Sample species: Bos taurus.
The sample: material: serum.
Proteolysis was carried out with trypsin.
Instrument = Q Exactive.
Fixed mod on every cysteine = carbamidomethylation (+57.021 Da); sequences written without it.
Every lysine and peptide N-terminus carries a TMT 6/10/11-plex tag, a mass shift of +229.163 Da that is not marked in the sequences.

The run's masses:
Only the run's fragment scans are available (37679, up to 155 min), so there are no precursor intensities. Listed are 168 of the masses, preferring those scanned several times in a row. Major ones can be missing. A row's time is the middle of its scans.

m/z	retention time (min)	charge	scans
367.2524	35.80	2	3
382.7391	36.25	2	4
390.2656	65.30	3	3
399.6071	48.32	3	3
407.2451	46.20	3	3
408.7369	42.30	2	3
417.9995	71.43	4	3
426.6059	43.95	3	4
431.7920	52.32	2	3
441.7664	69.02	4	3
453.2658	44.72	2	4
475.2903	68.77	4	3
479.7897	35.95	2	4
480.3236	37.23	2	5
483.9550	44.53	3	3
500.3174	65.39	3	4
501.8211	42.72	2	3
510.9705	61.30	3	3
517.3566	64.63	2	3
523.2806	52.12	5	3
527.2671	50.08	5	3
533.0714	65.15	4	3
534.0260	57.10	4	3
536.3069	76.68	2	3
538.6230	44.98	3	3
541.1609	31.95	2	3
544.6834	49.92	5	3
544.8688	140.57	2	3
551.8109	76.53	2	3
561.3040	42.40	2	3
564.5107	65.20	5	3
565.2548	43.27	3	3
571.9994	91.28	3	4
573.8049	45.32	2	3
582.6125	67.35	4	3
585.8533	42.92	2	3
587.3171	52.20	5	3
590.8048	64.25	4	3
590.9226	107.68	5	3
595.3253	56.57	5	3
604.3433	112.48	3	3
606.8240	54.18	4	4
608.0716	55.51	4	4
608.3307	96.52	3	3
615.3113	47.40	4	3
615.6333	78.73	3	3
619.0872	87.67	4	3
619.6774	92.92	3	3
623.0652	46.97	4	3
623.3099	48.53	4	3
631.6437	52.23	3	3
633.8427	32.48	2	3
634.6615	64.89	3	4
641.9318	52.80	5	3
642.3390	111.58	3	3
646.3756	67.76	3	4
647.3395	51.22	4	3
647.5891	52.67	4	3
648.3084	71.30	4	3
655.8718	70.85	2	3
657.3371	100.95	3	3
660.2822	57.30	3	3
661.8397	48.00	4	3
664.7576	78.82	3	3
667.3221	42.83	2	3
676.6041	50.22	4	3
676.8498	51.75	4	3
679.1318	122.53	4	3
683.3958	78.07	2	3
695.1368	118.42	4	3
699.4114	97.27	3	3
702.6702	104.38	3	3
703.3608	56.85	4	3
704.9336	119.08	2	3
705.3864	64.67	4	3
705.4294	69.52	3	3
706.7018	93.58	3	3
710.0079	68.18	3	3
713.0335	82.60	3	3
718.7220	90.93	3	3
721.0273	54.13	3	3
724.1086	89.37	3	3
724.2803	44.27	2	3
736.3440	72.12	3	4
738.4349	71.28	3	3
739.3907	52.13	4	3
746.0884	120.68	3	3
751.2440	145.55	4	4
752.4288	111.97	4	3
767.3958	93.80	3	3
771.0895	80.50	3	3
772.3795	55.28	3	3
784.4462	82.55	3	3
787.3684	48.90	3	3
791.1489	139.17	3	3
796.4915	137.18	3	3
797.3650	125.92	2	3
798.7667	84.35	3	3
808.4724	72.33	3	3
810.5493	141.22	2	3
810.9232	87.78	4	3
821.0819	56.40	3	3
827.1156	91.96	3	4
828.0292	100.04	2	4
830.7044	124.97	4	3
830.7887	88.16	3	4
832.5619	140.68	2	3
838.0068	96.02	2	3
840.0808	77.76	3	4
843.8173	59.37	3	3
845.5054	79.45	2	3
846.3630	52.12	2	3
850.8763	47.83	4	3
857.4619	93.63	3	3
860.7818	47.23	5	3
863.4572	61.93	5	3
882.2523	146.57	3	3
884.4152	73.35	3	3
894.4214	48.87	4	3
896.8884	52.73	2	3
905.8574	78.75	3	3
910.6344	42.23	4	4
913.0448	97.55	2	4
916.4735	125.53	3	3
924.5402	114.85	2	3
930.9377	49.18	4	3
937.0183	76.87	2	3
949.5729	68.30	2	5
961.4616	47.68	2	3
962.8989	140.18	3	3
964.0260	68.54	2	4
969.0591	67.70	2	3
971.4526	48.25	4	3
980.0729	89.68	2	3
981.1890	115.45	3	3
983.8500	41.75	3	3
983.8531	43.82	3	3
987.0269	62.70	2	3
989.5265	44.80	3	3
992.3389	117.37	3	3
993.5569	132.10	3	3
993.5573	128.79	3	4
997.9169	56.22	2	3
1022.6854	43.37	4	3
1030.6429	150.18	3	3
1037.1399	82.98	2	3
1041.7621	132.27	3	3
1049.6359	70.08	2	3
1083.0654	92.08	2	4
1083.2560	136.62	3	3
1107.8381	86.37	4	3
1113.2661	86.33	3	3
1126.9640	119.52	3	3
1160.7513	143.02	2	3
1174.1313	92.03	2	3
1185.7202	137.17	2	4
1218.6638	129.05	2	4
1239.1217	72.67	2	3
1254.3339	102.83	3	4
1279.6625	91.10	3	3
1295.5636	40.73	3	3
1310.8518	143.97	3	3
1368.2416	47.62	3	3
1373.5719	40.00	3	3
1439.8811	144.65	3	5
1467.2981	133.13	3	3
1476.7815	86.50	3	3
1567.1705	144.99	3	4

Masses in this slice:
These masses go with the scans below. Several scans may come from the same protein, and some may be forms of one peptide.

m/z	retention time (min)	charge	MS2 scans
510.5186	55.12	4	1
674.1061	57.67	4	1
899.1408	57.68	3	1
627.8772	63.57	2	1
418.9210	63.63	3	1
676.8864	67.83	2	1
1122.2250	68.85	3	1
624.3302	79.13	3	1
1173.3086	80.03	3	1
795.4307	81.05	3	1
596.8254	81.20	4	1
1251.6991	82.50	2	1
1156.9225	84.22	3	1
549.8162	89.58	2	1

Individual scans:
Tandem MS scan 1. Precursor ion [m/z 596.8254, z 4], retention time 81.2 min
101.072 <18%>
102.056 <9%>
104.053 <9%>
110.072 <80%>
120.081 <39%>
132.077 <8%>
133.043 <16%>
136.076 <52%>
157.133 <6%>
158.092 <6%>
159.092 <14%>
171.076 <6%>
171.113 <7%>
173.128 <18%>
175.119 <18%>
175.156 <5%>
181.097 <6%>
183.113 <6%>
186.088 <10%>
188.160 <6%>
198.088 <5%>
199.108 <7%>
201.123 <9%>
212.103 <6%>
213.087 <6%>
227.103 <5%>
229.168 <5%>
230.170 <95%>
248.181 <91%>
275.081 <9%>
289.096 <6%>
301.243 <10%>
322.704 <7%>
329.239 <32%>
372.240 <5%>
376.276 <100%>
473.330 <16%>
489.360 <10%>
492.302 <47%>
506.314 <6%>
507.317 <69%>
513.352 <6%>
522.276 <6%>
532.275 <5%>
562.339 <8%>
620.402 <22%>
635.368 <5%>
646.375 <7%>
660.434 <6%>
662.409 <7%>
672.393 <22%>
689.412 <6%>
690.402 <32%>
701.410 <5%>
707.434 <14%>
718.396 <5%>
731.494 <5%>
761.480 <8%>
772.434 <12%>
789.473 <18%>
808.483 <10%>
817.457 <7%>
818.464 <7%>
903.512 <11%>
Assignment: VYPTVNCQSLGQTSLMK
Assignment confidence: 0.99
Protein: a variant or close relative of Kininogen-1 (KNG1, P01044)
Identified fragments: 376.276 is y1, 507.317 is y2, 620.402 is y3, 707.434 is y4, 808.483 is y5, 329.239 is b1, 492.302 is b2, 690.402 is b4, 789.473 is b5, 903.512 is b6, 672.393 is b4-H2O, 301.243 is a1, 662.409 is a4, 761.480 is a5, 158.092 is internal GQ-CO, 171.113 is internal LG, 173.128 is internal TV-CO, 181.097 is internal PT-H2O, 183.113 is internal TV-H2O, 186.088 is internal GQ, 199.108 is internal PT, 201.123 is internal TV, 275.081 is internal NC, 289.096 is internal CQ, 101.072 is imm Q, 104.053 is imm M, 133.043 is imm C(cam), 136.076 is imm Y, 230.170 is cleaved tag

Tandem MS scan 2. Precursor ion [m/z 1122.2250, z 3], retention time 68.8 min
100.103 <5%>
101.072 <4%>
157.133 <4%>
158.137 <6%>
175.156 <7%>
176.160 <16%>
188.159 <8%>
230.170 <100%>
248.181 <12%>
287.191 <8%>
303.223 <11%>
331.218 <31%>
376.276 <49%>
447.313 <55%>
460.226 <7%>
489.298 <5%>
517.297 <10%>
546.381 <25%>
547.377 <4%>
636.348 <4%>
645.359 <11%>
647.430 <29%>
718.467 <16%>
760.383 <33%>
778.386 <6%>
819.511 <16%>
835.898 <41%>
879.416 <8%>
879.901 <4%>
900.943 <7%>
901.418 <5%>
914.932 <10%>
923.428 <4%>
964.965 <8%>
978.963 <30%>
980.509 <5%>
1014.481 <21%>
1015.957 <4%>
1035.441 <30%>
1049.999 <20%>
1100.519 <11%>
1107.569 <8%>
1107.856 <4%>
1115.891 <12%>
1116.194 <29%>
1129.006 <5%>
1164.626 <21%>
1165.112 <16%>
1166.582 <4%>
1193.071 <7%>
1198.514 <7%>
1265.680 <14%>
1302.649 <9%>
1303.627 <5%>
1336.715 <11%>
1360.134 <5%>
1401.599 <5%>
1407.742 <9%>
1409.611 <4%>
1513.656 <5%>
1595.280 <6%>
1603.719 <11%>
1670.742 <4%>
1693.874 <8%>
Assignment: TWQDCDYKDSAQAATGQCTATVAK isolated at M+1
Assignment confidence: 0.90
Protein: Kininogen-2 (KNG2, P01045)
Identified fragments: 376.276 is y1, 447.313 is y2, 546.381 is y3, 647.430 is y4, 718.467 is y5, 819.511 is y6, 1164.626 is y9, 1265.680 is y10, 1336.715 is y11, 1407.742 is y12, 1693.874 is y15, 1165.112 is y18++, 1302.649 is y20++, 331.218 is b1, 517.297 is b2, 645.359 is b3, 760.383 is b4, 1035.441 is b6, 1198.514 is b7, 778.386 is b8++, 835.898 is b9++, 879.416 is b10++, 914.932 is b11++, 978.963 is b12++, 1014.481 is b13++, 1049.999 is b14++, 1100.519 is b15++, 1193.071 is b17++, 303.223 is a1, 489.298 is a2, 1115.891 is precursor-H2O+++, 101.072 is imm Q, 230.170 is cleaved tag

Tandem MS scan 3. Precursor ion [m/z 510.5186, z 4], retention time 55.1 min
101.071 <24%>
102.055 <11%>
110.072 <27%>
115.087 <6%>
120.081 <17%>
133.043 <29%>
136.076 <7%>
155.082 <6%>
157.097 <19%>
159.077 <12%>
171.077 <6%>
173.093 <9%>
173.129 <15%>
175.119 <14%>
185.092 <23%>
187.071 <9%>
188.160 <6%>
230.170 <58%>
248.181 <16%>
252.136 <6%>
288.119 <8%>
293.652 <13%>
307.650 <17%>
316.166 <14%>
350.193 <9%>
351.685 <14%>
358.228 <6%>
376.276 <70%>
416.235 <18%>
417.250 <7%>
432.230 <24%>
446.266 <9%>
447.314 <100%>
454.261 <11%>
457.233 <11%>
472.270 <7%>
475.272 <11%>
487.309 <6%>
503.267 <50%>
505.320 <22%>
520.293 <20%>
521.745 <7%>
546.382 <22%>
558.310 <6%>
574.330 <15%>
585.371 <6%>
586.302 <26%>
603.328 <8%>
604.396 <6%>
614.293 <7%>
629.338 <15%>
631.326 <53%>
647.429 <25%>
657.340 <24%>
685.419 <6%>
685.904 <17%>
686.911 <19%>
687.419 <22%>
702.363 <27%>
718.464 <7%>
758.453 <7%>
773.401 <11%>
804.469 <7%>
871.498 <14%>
Assignment: DSAQAATGECTATVAK
Assignment confidence: 0.99
Protein: Kininogen-1 (KNG1, P01044)
Identified fragments: 376.276 is y1, 447.314 is y2, 546.382 is y3, 647.429 is y4, 718.464 is y5, 432.230 is b2, 503.267 is b3, 631.326 is b4, 702.363 is b5, 773.401 is b6, 614.293 is b4-NH3, 475.272 is a3, 603.328 is a4, 288.119 is internal TGE, 101.071 is imm Q, 102.055 is imm E, 133.043 is imm C(cam), 230.170 is cleaved tag

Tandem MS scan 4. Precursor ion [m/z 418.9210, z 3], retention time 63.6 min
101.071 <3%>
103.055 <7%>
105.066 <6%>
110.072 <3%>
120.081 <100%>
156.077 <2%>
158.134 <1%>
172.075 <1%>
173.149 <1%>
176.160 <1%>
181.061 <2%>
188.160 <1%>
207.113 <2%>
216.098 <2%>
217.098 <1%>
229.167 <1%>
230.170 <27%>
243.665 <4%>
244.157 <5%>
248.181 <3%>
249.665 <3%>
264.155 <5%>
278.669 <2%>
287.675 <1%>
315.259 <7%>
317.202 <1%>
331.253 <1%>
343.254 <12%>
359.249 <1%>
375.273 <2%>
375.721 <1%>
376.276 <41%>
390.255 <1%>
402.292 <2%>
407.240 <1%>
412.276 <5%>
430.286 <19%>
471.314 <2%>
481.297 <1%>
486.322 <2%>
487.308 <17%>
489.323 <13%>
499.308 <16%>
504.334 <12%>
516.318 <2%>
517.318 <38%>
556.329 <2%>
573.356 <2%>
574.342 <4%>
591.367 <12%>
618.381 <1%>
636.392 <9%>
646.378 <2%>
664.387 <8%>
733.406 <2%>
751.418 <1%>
Assignment: ISSFSQK
Assignment confidence: 0.99
Protein: Kininogen-1 (KNG1, P01044) (or a close relative)
Identified fragments: 376.276 is y1, 504.334 is y2, 591.367 is y3, 343.254 is b1, 430.286 is b2, 517.318 is b3, 664.387 is b4, 751.418 is b5, 359.249 is y1-NH3, 486.322 is y2-H2O, 487.308 is y2-NH3, 244.157 is y2-NH3++, 573.356 is y3-H2O, 574.342 is y3-NH3, 287.675 is y3-NH3++, 412.276 is b2-H2O, 499.308 is b3-H2O, 646.378 is b4-H2O, 733.406 is b5-H2O, 315.259 is a1, 402.292 is a2, 489.323 is a3, 636.392 is a4, 216.098 is internal SQ, 101.071 is imm Q, 120.081 is imm F, 230.170 is cleaved tag

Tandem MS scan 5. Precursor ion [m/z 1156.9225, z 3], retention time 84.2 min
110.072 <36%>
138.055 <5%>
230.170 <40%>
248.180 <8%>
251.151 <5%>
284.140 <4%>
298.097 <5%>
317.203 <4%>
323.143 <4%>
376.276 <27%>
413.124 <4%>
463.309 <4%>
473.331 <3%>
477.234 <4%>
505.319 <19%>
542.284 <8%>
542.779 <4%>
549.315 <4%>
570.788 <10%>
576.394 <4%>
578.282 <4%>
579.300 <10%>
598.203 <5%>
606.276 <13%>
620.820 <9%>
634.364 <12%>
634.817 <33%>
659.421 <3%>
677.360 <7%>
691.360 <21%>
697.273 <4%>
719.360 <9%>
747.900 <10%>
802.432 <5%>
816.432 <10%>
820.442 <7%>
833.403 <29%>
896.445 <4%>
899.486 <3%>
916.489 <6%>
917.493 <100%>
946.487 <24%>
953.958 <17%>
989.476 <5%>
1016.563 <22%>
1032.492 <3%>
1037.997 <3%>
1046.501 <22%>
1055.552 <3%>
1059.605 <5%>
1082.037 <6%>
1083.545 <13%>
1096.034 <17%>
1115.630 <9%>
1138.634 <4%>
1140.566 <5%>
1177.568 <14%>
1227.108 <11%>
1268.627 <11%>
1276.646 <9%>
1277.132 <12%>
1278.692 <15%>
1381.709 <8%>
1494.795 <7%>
Assignment: SCEINIHGQILHCDANVYVVPWEEK
Assignment confidence: 0.99
Protein: Kininogen-1 (KNG1, P01044) (or a close relative)
Identified fragments: 376.276 is y1, 505.319 is y2, 634.364 is y3, 820.442 is y4, 917.493 is y5, 1016.563 is y6, 1115.630 is y7, 1278.692 is y8, 317.203 is b1, 477.234 is b2, 606.276 is b3, 719.360 is b4, 833.403 is b5, 946.487 is b6, 1083.545 is b7, 1140.566 is b8, 570.788 is b8++, 1268.627 is b9, 634.817 is b9++, 1381.709 is b10, 691.360 is b10++, 1494.795 is b11, 747.900 is b11++, 816.432 is b12++, 896.445 is b13++, 953.958 is b14++, 989.476 is b15++, 1046.501 is b16++, 1096.034 is b17++, 1177.568 is b18++, 1227.108 is b19++, 802.432 is y4-H2O, 899.486 is y5-H2O, 549.315 is y7-H2O++, 578.282 is a3, 1055.552 is a7, 251.151 is internal IH, 284.140 is internal PW, 298.097 is internal HC, 413.124 is internal HCD, 110.072 is imm H, 230.170 is cleaved tag

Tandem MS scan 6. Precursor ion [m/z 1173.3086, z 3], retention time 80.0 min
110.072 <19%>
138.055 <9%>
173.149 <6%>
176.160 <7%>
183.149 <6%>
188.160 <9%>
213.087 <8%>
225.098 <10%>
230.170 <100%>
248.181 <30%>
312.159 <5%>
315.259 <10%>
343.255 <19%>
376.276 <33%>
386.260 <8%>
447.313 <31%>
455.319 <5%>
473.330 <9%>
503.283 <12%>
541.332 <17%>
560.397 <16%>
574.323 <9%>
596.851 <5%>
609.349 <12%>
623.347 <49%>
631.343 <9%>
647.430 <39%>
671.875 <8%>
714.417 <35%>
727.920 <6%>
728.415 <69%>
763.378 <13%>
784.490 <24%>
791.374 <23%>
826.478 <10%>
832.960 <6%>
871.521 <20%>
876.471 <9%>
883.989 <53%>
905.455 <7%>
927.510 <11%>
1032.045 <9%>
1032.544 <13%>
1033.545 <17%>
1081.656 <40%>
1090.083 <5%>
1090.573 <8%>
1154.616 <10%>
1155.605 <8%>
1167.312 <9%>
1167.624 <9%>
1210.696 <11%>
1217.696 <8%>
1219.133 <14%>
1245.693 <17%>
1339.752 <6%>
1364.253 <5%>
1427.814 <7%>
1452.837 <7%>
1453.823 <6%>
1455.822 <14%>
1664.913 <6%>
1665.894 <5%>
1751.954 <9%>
Assignment: LCAGCPKPIPVDSPDLEEPLSHSIAK
Assignment confidence: 0.99
Protein: Kininogen-1 (KNG1, P01044)
Identified fragments: 376.276 is y1, 447.313 is y2, 560.397 is y3, 647.430 is y4, 784.490 is y5, 871.521 is y6, 1081.656 is y8, 541.332 is y8++, 1210.696 is y9, 1339.752 is y10, 1452.837 is y11, 1664.913 is y13, 832.960 is y13++, 1751.954 is y14, 876.471 is y14++, 1032.045 is y17++, 1364.253 is y21++, 343.255 is b1, 503.283 is b2, 574.323 is b3, 631.343 is b4, 791.374 is b5, 1245.693 is b7, 623.347 is b7++, 671.875 is b8++, 1455.822 is b9, 728.415 is b9++, 826.478 is b11++, 883.989 is b12++, 927.510 is b13++, 1033.545 is b15++, 1090.083 is b16++, 1154.616 is b17++, 1219.133 is b18++, 596.851 is y9-H2O++, 315.259 is a1, 763.378 is a5, 1217.696 is a7, 1167.312 is precursor-H2O+++, 1167.624 is precursor-NH3+++, 213.087 is internal PD, 225.098 is internal SH, 455.319 is internal PK, 110.072 is imm H, 230.170 is cleaved tag, 1032.544 is y17++ isotope

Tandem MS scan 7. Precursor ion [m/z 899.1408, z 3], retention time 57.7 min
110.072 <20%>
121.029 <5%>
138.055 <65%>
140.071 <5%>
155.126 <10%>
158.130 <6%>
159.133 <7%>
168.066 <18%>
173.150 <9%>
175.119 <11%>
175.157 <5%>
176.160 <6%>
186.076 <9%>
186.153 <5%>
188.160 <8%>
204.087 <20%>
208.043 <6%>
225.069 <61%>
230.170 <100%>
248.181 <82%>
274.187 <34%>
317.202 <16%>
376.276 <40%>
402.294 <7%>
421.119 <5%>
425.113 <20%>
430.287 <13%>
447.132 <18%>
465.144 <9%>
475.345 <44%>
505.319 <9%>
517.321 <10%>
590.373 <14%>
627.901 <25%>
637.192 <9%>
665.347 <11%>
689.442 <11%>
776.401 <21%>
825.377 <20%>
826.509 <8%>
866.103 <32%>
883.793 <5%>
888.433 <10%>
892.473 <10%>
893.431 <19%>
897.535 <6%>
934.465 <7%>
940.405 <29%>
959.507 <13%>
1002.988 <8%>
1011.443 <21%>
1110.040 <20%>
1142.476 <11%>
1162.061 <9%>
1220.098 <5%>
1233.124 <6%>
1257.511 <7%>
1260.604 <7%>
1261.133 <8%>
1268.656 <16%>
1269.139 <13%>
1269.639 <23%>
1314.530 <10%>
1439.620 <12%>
Assignment: SLSSGDTGECTDKAHVDVK isolated at M+2
Assignment confidence: 0.99
Protein: Kininogen-1 (KNG1, P01044) (or a close relative)
Identified fragments: 376.276 is y1, 475.345 is y2, 590.373 is y3, 689.442 is y4, 897.535 is y6, 627.901 is y7++, 959.507 is y13++, 317.202 is b1, 430.287 is b2, 517.321 is b3, 776.401 is b6, 934.465 is b8, 1439.620 is b12, 1002.988 is b15++, 1110.040 is b17++, 402.294 is a2, 892.473 is precursor-H2O+++, 110.072 is imm H, 230.170 is cleaved tag

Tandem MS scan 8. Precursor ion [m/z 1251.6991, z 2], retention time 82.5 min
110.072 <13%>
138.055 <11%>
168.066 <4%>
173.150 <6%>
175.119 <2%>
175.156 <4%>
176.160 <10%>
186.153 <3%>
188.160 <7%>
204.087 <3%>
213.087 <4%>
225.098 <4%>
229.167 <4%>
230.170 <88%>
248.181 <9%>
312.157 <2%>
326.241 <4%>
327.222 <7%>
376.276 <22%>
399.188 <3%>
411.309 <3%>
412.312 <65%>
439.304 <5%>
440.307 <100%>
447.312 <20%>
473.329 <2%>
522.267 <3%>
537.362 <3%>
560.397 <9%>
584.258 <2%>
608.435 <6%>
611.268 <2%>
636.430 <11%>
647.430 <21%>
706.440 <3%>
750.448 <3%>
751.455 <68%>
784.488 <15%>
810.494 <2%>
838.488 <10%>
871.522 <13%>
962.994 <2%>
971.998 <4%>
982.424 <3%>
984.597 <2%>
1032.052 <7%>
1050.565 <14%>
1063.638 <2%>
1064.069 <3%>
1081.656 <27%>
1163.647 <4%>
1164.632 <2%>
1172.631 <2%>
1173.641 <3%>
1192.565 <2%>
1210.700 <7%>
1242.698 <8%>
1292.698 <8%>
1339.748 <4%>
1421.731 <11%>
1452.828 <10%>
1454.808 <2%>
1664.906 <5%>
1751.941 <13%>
Against scan 6, this peptide measures about 1015.52 Da lighter. The peaks in common include that scan's y6, y8, y9, y10, y11, y13, y14 and y17++. Moved by the same mass: scan 6's b9 to 440.307 (b2 here).
Assignment: PIPVDSPDLEEPLSHSIAK
Assignment confidence: 0.99
Protein: Kininogen-1 (KNG1, P01044)
Identified fragments: 376.276 is y1, 447.312 is y2, 560.397 is y3, 647.430 is y4, 784.488 is y5, 871.522 is y6, 984.597 is y7, 1081.656 is y8, 1210.700 is y9, 1339.748 is y10, 1452.828 is y11, 1664.906 is y13, 1751.941 is y14, 1032.052 is y17++, 327.222 is b1, 440.307 is b2, 537.362 is b3, 636.430 is b4, 751.455 is b5, 838.488 is b6, 1050.565 is b8, 1163.647 is b9, 1292.698 is b10, 1421.731 is b11, 971.998 is b16++, 1064.069 is b18++, 1063.638 is y8-H2O, 962.994 is b16-H2O++, 412.312 is a2, 608.435 is a4, 810.494 is a6, 1242.698 is precursor-H2O++, 213.087 is internal PD, 225.098 is internal SH, 312.157 is internal PVD, 399.188 is internal PVDS, 522.267 is internal PLSHS, 584.258 is internal PDLEE, 611.268 is internal PVDSPD, 110.072 is imm H, 230.170 is cleaved tag

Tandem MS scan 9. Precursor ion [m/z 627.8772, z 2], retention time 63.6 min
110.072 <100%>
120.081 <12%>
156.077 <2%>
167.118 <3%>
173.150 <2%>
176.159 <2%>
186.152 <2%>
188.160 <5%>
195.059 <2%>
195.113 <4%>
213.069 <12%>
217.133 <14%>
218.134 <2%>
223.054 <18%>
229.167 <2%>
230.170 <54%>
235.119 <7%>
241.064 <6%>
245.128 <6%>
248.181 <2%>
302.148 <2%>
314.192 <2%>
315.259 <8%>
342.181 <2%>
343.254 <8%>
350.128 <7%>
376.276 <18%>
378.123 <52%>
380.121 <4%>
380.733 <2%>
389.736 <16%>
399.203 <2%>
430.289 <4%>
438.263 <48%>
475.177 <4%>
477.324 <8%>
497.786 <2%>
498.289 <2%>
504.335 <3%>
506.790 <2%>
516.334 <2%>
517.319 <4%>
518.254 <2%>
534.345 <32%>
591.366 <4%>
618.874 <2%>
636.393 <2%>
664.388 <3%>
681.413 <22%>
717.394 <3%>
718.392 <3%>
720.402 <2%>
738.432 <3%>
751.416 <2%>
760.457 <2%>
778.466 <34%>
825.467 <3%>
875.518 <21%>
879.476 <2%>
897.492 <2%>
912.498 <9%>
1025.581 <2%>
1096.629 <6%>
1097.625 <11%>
Same neutral mass as scan 4, at another charge and at about the same time. Shared peaks include that scan's b1, b2, b3, b4, b5, y1, y2 and y3.
Assignment: ISSFSQK
Assignment confidence: 0.90
Protein: Kininogen-1 (KNG1, P01044) (or a close relative)
Identified fragments: 376.276 is y1, 504.335 is y2, 591.366 is y3, 738.432 is y4, 825.467 is y5, 912.498 is y6, 343.254 is b1, 430.289 is b2, 517.319 is b3, 664.388 is b4, 751.416 is b5, 879.476 is b6, 315.259 is a1, 636.393 is a4, 618.874 is precursor-H2O++, 120.081 is imm F, 230.170 is cleaved tag

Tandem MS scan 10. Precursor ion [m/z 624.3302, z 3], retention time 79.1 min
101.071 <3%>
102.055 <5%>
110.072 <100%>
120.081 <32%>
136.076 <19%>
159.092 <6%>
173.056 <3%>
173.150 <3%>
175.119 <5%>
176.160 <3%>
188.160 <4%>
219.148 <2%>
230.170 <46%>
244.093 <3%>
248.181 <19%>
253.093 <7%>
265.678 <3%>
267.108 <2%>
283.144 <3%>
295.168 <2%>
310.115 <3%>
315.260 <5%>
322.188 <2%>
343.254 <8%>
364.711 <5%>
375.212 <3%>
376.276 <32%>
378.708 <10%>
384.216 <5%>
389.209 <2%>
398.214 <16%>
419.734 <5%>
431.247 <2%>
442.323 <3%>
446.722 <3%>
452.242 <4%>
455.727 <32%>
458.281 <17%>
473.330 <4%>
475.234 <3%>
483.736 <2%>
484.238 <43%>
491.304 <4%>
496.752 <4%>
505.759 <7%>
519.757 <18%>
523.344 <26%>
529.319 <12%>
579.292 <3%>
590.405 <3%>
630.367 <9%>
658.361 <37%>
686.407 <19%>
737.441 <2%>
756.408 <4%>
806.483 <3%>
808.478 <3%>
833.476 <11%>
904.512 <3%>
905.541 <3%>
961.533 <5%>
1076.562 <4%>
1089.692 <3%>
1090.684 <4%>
Assignment: LN[Deamidated]AEHDGAFYFK
Assignment confidence: 0.99
Protein: Kininogen-1 (KNG1, P01044)
Identified fragments: 376.276 is y1, 523.344 is y2, 686.407 is y3, 833.476 is y4, 904.512 is y5, 961.533 is y6, 1076.562 is y7, 343.254 is b1, 458.281 is b2, 529.319 is b3, 658.361 is b4, 398.214 is b5++, 455.727 is b6++, 484.238 is b7++, 519.757 is b8++, 389.209 is b5-H2O++, 446.722 is b6-H2O++, 475.234 is b7-H2O++, 315.260 is a1, 630.367 is a4, 173.056 is internal DG, 244.093 is internal DGA, 253.093 is internal HD, 267.108 is internal EH, 310.115 is internal HDG, 102.055 is imm E, 110.072 is imm H, 120.081 is imm F, 136.076 is imm Y, 230.170 is cleaved tag

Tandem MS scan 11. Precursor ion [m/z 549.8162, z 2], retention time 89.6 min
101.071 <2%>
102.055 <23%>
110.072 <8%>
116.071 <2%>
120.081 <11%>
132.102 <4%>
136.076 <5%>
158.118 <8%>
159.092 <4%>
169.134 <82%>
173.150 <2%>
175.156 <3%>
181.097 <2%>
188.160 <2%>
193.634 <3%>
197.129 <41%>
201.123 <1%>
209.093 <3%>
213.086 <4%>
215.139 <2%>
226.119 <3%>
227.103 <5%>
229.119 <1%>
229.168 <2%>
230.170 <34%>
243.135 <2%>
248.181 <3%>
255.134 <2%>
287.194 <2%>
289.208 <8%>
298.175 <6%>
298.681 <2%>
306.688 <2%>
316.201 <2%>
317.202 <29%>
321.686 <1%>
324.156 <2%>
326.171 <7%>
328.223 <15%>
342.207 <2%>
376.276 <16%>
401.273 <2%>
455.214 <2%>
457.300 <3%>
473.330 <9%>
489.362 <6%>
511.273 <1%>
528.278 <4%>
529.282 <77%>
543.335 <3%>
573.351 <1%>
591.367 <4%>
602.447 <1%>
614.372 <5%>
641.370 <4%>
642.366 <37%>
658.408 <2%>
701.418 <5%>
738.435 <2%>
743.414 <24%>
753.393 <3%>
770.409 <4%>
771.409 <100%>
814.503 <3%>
Assignment: SPDLEPVL
Assignment confidence: 0.90
Protein: Kininogen-1 (KNG1, P01044) (or a close relative)
Identified fragments: 132.102 is y1, 328.223 is y3, 317.202 is b1, 529.282 is b3, 642.366 is b4, 771.409 is b5, 511.273 is b3-H2O, 753.393 is b5-H2O, 289.208 is a1, 614.372 is a4, 743.414 is a5, 169.134 is internal PV-CO, 197.129 is internal PV, 201.123 is internal DL-CO, 209.093 is internal EP-H2O, 213.086 is internal PD, 215.139 is internal LE-CO, 227.103 is internal EP, 229.119 is internal DL, 243.135 is internal LE, 326.171 is internal PDL, 455.214 is internal PDLE, 102.055 is imm E, 230.170 is cleaved tag

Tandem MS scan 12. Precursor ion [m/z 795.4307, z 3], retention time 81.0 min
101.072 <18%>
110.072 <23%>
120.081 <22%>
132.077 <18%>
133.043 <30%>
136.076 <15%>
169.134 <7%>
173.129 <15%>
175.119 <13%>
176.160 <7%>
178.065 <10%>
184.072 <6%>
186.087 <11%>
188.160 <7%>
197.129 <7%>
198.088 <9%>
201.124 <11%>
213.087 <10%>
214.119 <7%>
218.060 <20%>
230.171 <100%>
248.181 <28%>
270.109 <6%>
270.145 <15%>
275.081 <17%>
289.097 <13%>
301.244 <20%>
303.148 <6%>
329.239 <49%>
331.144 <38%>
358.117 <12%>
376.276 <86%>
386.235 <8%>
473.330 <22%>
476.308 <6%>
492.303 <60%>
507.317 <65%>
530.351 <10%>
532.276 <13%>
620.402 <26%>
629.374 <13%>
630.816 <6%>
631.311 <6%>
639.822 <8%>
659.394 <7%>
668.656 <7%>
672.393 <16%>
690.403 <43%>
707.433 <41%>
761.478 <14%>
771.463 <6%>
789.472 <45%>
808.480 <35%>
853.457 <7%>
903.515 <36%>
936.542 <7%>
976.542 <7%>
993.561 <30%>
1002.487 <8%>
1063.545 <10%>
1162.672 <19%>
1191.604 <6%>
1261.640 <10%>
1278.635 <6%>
The same neutral mass as scan 1, in a different charge state and at about the same time. Recurring here: that scan's b4, b5, b6, y1, y2, y3, y4 and y5.
Assignment: VYPTVNCQSLGQTSLMK
Assignment confidence: 0.99
Protein: a variant or close relative of Kininogen-1 (KNG1, P01044)
Identified fragments: 376.276 is y1, 507.317 is y2, 620.402 is y3, 707.433 is y4, 808.480 is y5, 936.542 is y6, 993.561 is y7, 329.239 is b1, 492.303 is b2, 690.403 is b4, 789.472 is b5, 903.515 is b6, 1063.545 is b7, 1191.604 is b8, 1278.635 is b9, 976.542 is y7-NH3, 672.393 is b4-H2O, 771.463 is b5-H2O, 301.244 is a1, 761.478 is a5, 173.129 is internal TV-CO, 186.087 is internal GQ, 201.124 is internal TV, 214.119 is internal VN, 275.081 is internal NC, 289.097 is internal CQ, 101.072 is imm Q, 133.043 is imm C(cam), 136.076 is imm Y, 230.171 is cleaved tag

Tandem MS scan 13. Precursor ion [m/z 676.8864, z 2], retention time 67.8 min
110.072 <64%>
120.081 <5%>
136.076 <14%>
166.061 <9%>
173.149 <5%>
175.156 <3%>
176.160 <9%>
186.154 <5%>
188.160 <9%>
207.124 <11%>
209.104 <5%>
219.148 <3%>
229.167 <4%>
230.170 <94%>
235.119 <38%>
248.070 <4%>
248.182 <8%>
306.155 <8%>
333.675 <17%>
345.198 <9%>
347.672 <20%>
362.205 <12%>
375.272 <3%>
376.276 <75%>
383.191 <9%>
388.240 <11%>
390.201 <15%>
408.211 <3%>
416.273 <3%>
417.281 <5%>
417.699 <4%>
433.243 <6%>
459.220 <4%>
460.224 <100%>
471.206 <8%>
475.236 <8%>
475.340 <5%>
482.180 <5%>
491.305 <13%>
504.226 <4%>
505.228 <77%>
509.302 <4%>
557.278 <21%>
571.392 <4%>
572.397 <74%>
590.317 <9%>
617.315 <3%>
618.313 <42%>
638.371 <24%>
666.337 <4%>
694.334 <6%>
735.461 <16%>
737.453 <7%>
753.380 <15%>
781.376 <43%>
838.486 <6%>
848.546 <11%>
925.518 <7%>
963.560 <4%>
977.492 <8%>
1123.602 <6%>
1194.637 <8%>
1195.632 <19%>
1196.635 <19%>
Assignment: CDLYPVK
Assignment confidence: 0.99
Protein: Kininogen-1 (KNG1, P01044)
Identified fragments: 376.276 is y1, 475.340 is y2, 572.397 is y3, 735.461 is y4, 848.546 is y5, 390.201 is b1, 505.228 is b2, 618.313 is b3, 781.376 is b4, 977.492 is b6, 362.205 is a1, 590.317 is a3, 753.380 is a4, 136.076 is imm Y, 230.170 is cleaved tag

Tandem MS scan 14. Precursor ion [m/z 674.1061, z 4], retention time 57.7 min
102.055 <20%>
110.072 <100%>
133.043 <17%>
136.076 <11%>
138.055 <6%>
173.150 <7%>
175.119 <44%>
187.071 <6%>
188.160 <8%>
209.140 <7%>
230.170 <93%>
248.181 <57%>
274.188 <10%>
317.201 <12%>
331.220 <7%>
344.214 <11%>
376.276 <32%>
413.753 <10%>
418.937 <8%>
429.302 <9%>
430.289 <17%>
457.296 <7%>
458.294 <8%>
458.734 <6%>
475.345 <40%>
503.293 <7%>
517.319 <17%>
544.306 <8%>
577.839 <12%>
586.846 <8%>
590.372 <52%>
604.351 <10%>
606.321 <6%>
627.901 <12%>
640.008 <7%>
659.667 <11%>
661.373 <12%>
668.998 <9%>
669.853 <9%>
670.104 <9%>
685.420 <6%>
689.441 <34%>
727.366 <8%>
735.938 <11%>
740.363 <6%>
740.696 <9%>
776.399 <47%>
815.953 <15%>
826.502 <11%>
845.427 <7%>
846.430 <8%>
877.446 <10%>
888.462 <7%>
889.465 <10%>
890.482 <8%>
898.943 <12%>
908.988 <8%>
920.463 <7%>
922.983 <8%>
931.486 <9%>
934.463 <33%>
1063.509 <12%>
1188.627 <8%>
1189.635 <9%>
Assignment: SLSSGDTGECTDKAHVDVK
Assignment confidence: 0.99
Protein: Kininogen-1 (KNG1, P01044) (or a close relative)
Identified fragments: 376.276 is y1, 475.345 is y2, 590.372 is y3, 689.441 is y4, 826.502 is y5, 413.753 is y5++, 627.901 is y7++, 418.937 is y7+++, 685.420 is y8++, 735.938 is y9++, 815.953 is y10++, 544.306 is y10+++, 908.988 is y12++, 606.321 is y12+++, 640.008 is y13+++, 317.201 is b1, 430.289 is b2, 517.319 is b3, 604.351 is b4, 661.373 is b5, 776.399 is b6, 877.446 is b7, 934.463 is b8, 1063.509 is b9, 898.943 is b13++, 668.998 is b15+++, 740.363 is b17+++, 669.853 is precursor-NH3++++, 187.071 is internal GE, 429.302 is internal KA, 102.055 is imm E, 110.072 is imm H, 133.043 is imm C(cam), 230.170 is cleaved tag, 670.104 is precursor-NH3++++ isotope, 740.696 is b17+++ isotope

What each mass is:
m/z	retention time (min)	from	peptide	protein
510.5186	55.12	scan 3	DSAQAATGECTATVAK	KNG1
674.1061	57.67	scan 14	SLSSGDTGECTDKAHVDVK	KNG1 (or a close relative)
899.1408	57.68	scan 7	SLSSGDTGECTDKAHVDVK isolated at M+2	KNG1 (or a close relative)
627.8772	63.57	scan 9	ISSFSQK	KNG1 (or a close relative)
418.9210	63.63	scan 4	ISSFSQK	KNG1 (or a close relative)
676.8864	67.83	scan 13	CDLYPVK	KNG1
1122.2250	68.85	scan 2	TWQDCDYKDSAQAATGQCTATVAK isolated at M+1	KNG2
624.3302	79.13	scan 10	LN[Deamidated]AEHDGAFYFK	KNG1
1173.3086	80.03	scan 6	LCAGCPKPIPVDSPDLEEPLSHSIAK	KNG1
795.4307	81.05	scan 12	VYPTVNCQSLGQTSLMK	a variant or close relative of KNG1
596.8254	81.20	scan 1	VYPTVNCQSLGQTSLMK	a variant or close relative of KNG1
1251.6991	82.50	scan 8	PIPVDSPDLEEPLSHSIAK	KNG1
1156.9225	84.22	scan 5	SCEINIHGQILHCDANVYVVPWEEK	KNG1 (or a close relative)
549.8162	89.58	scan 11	SPDLEPVL	KNG1 (or a close relative)

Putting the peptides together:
- Scans 1, 3, 4, 5, 6, 7, 8, 9, 10, 11, 12, 13 and 14: 10 peptides of Kininogen-1 (KNG1, P01044) or of its close relatives.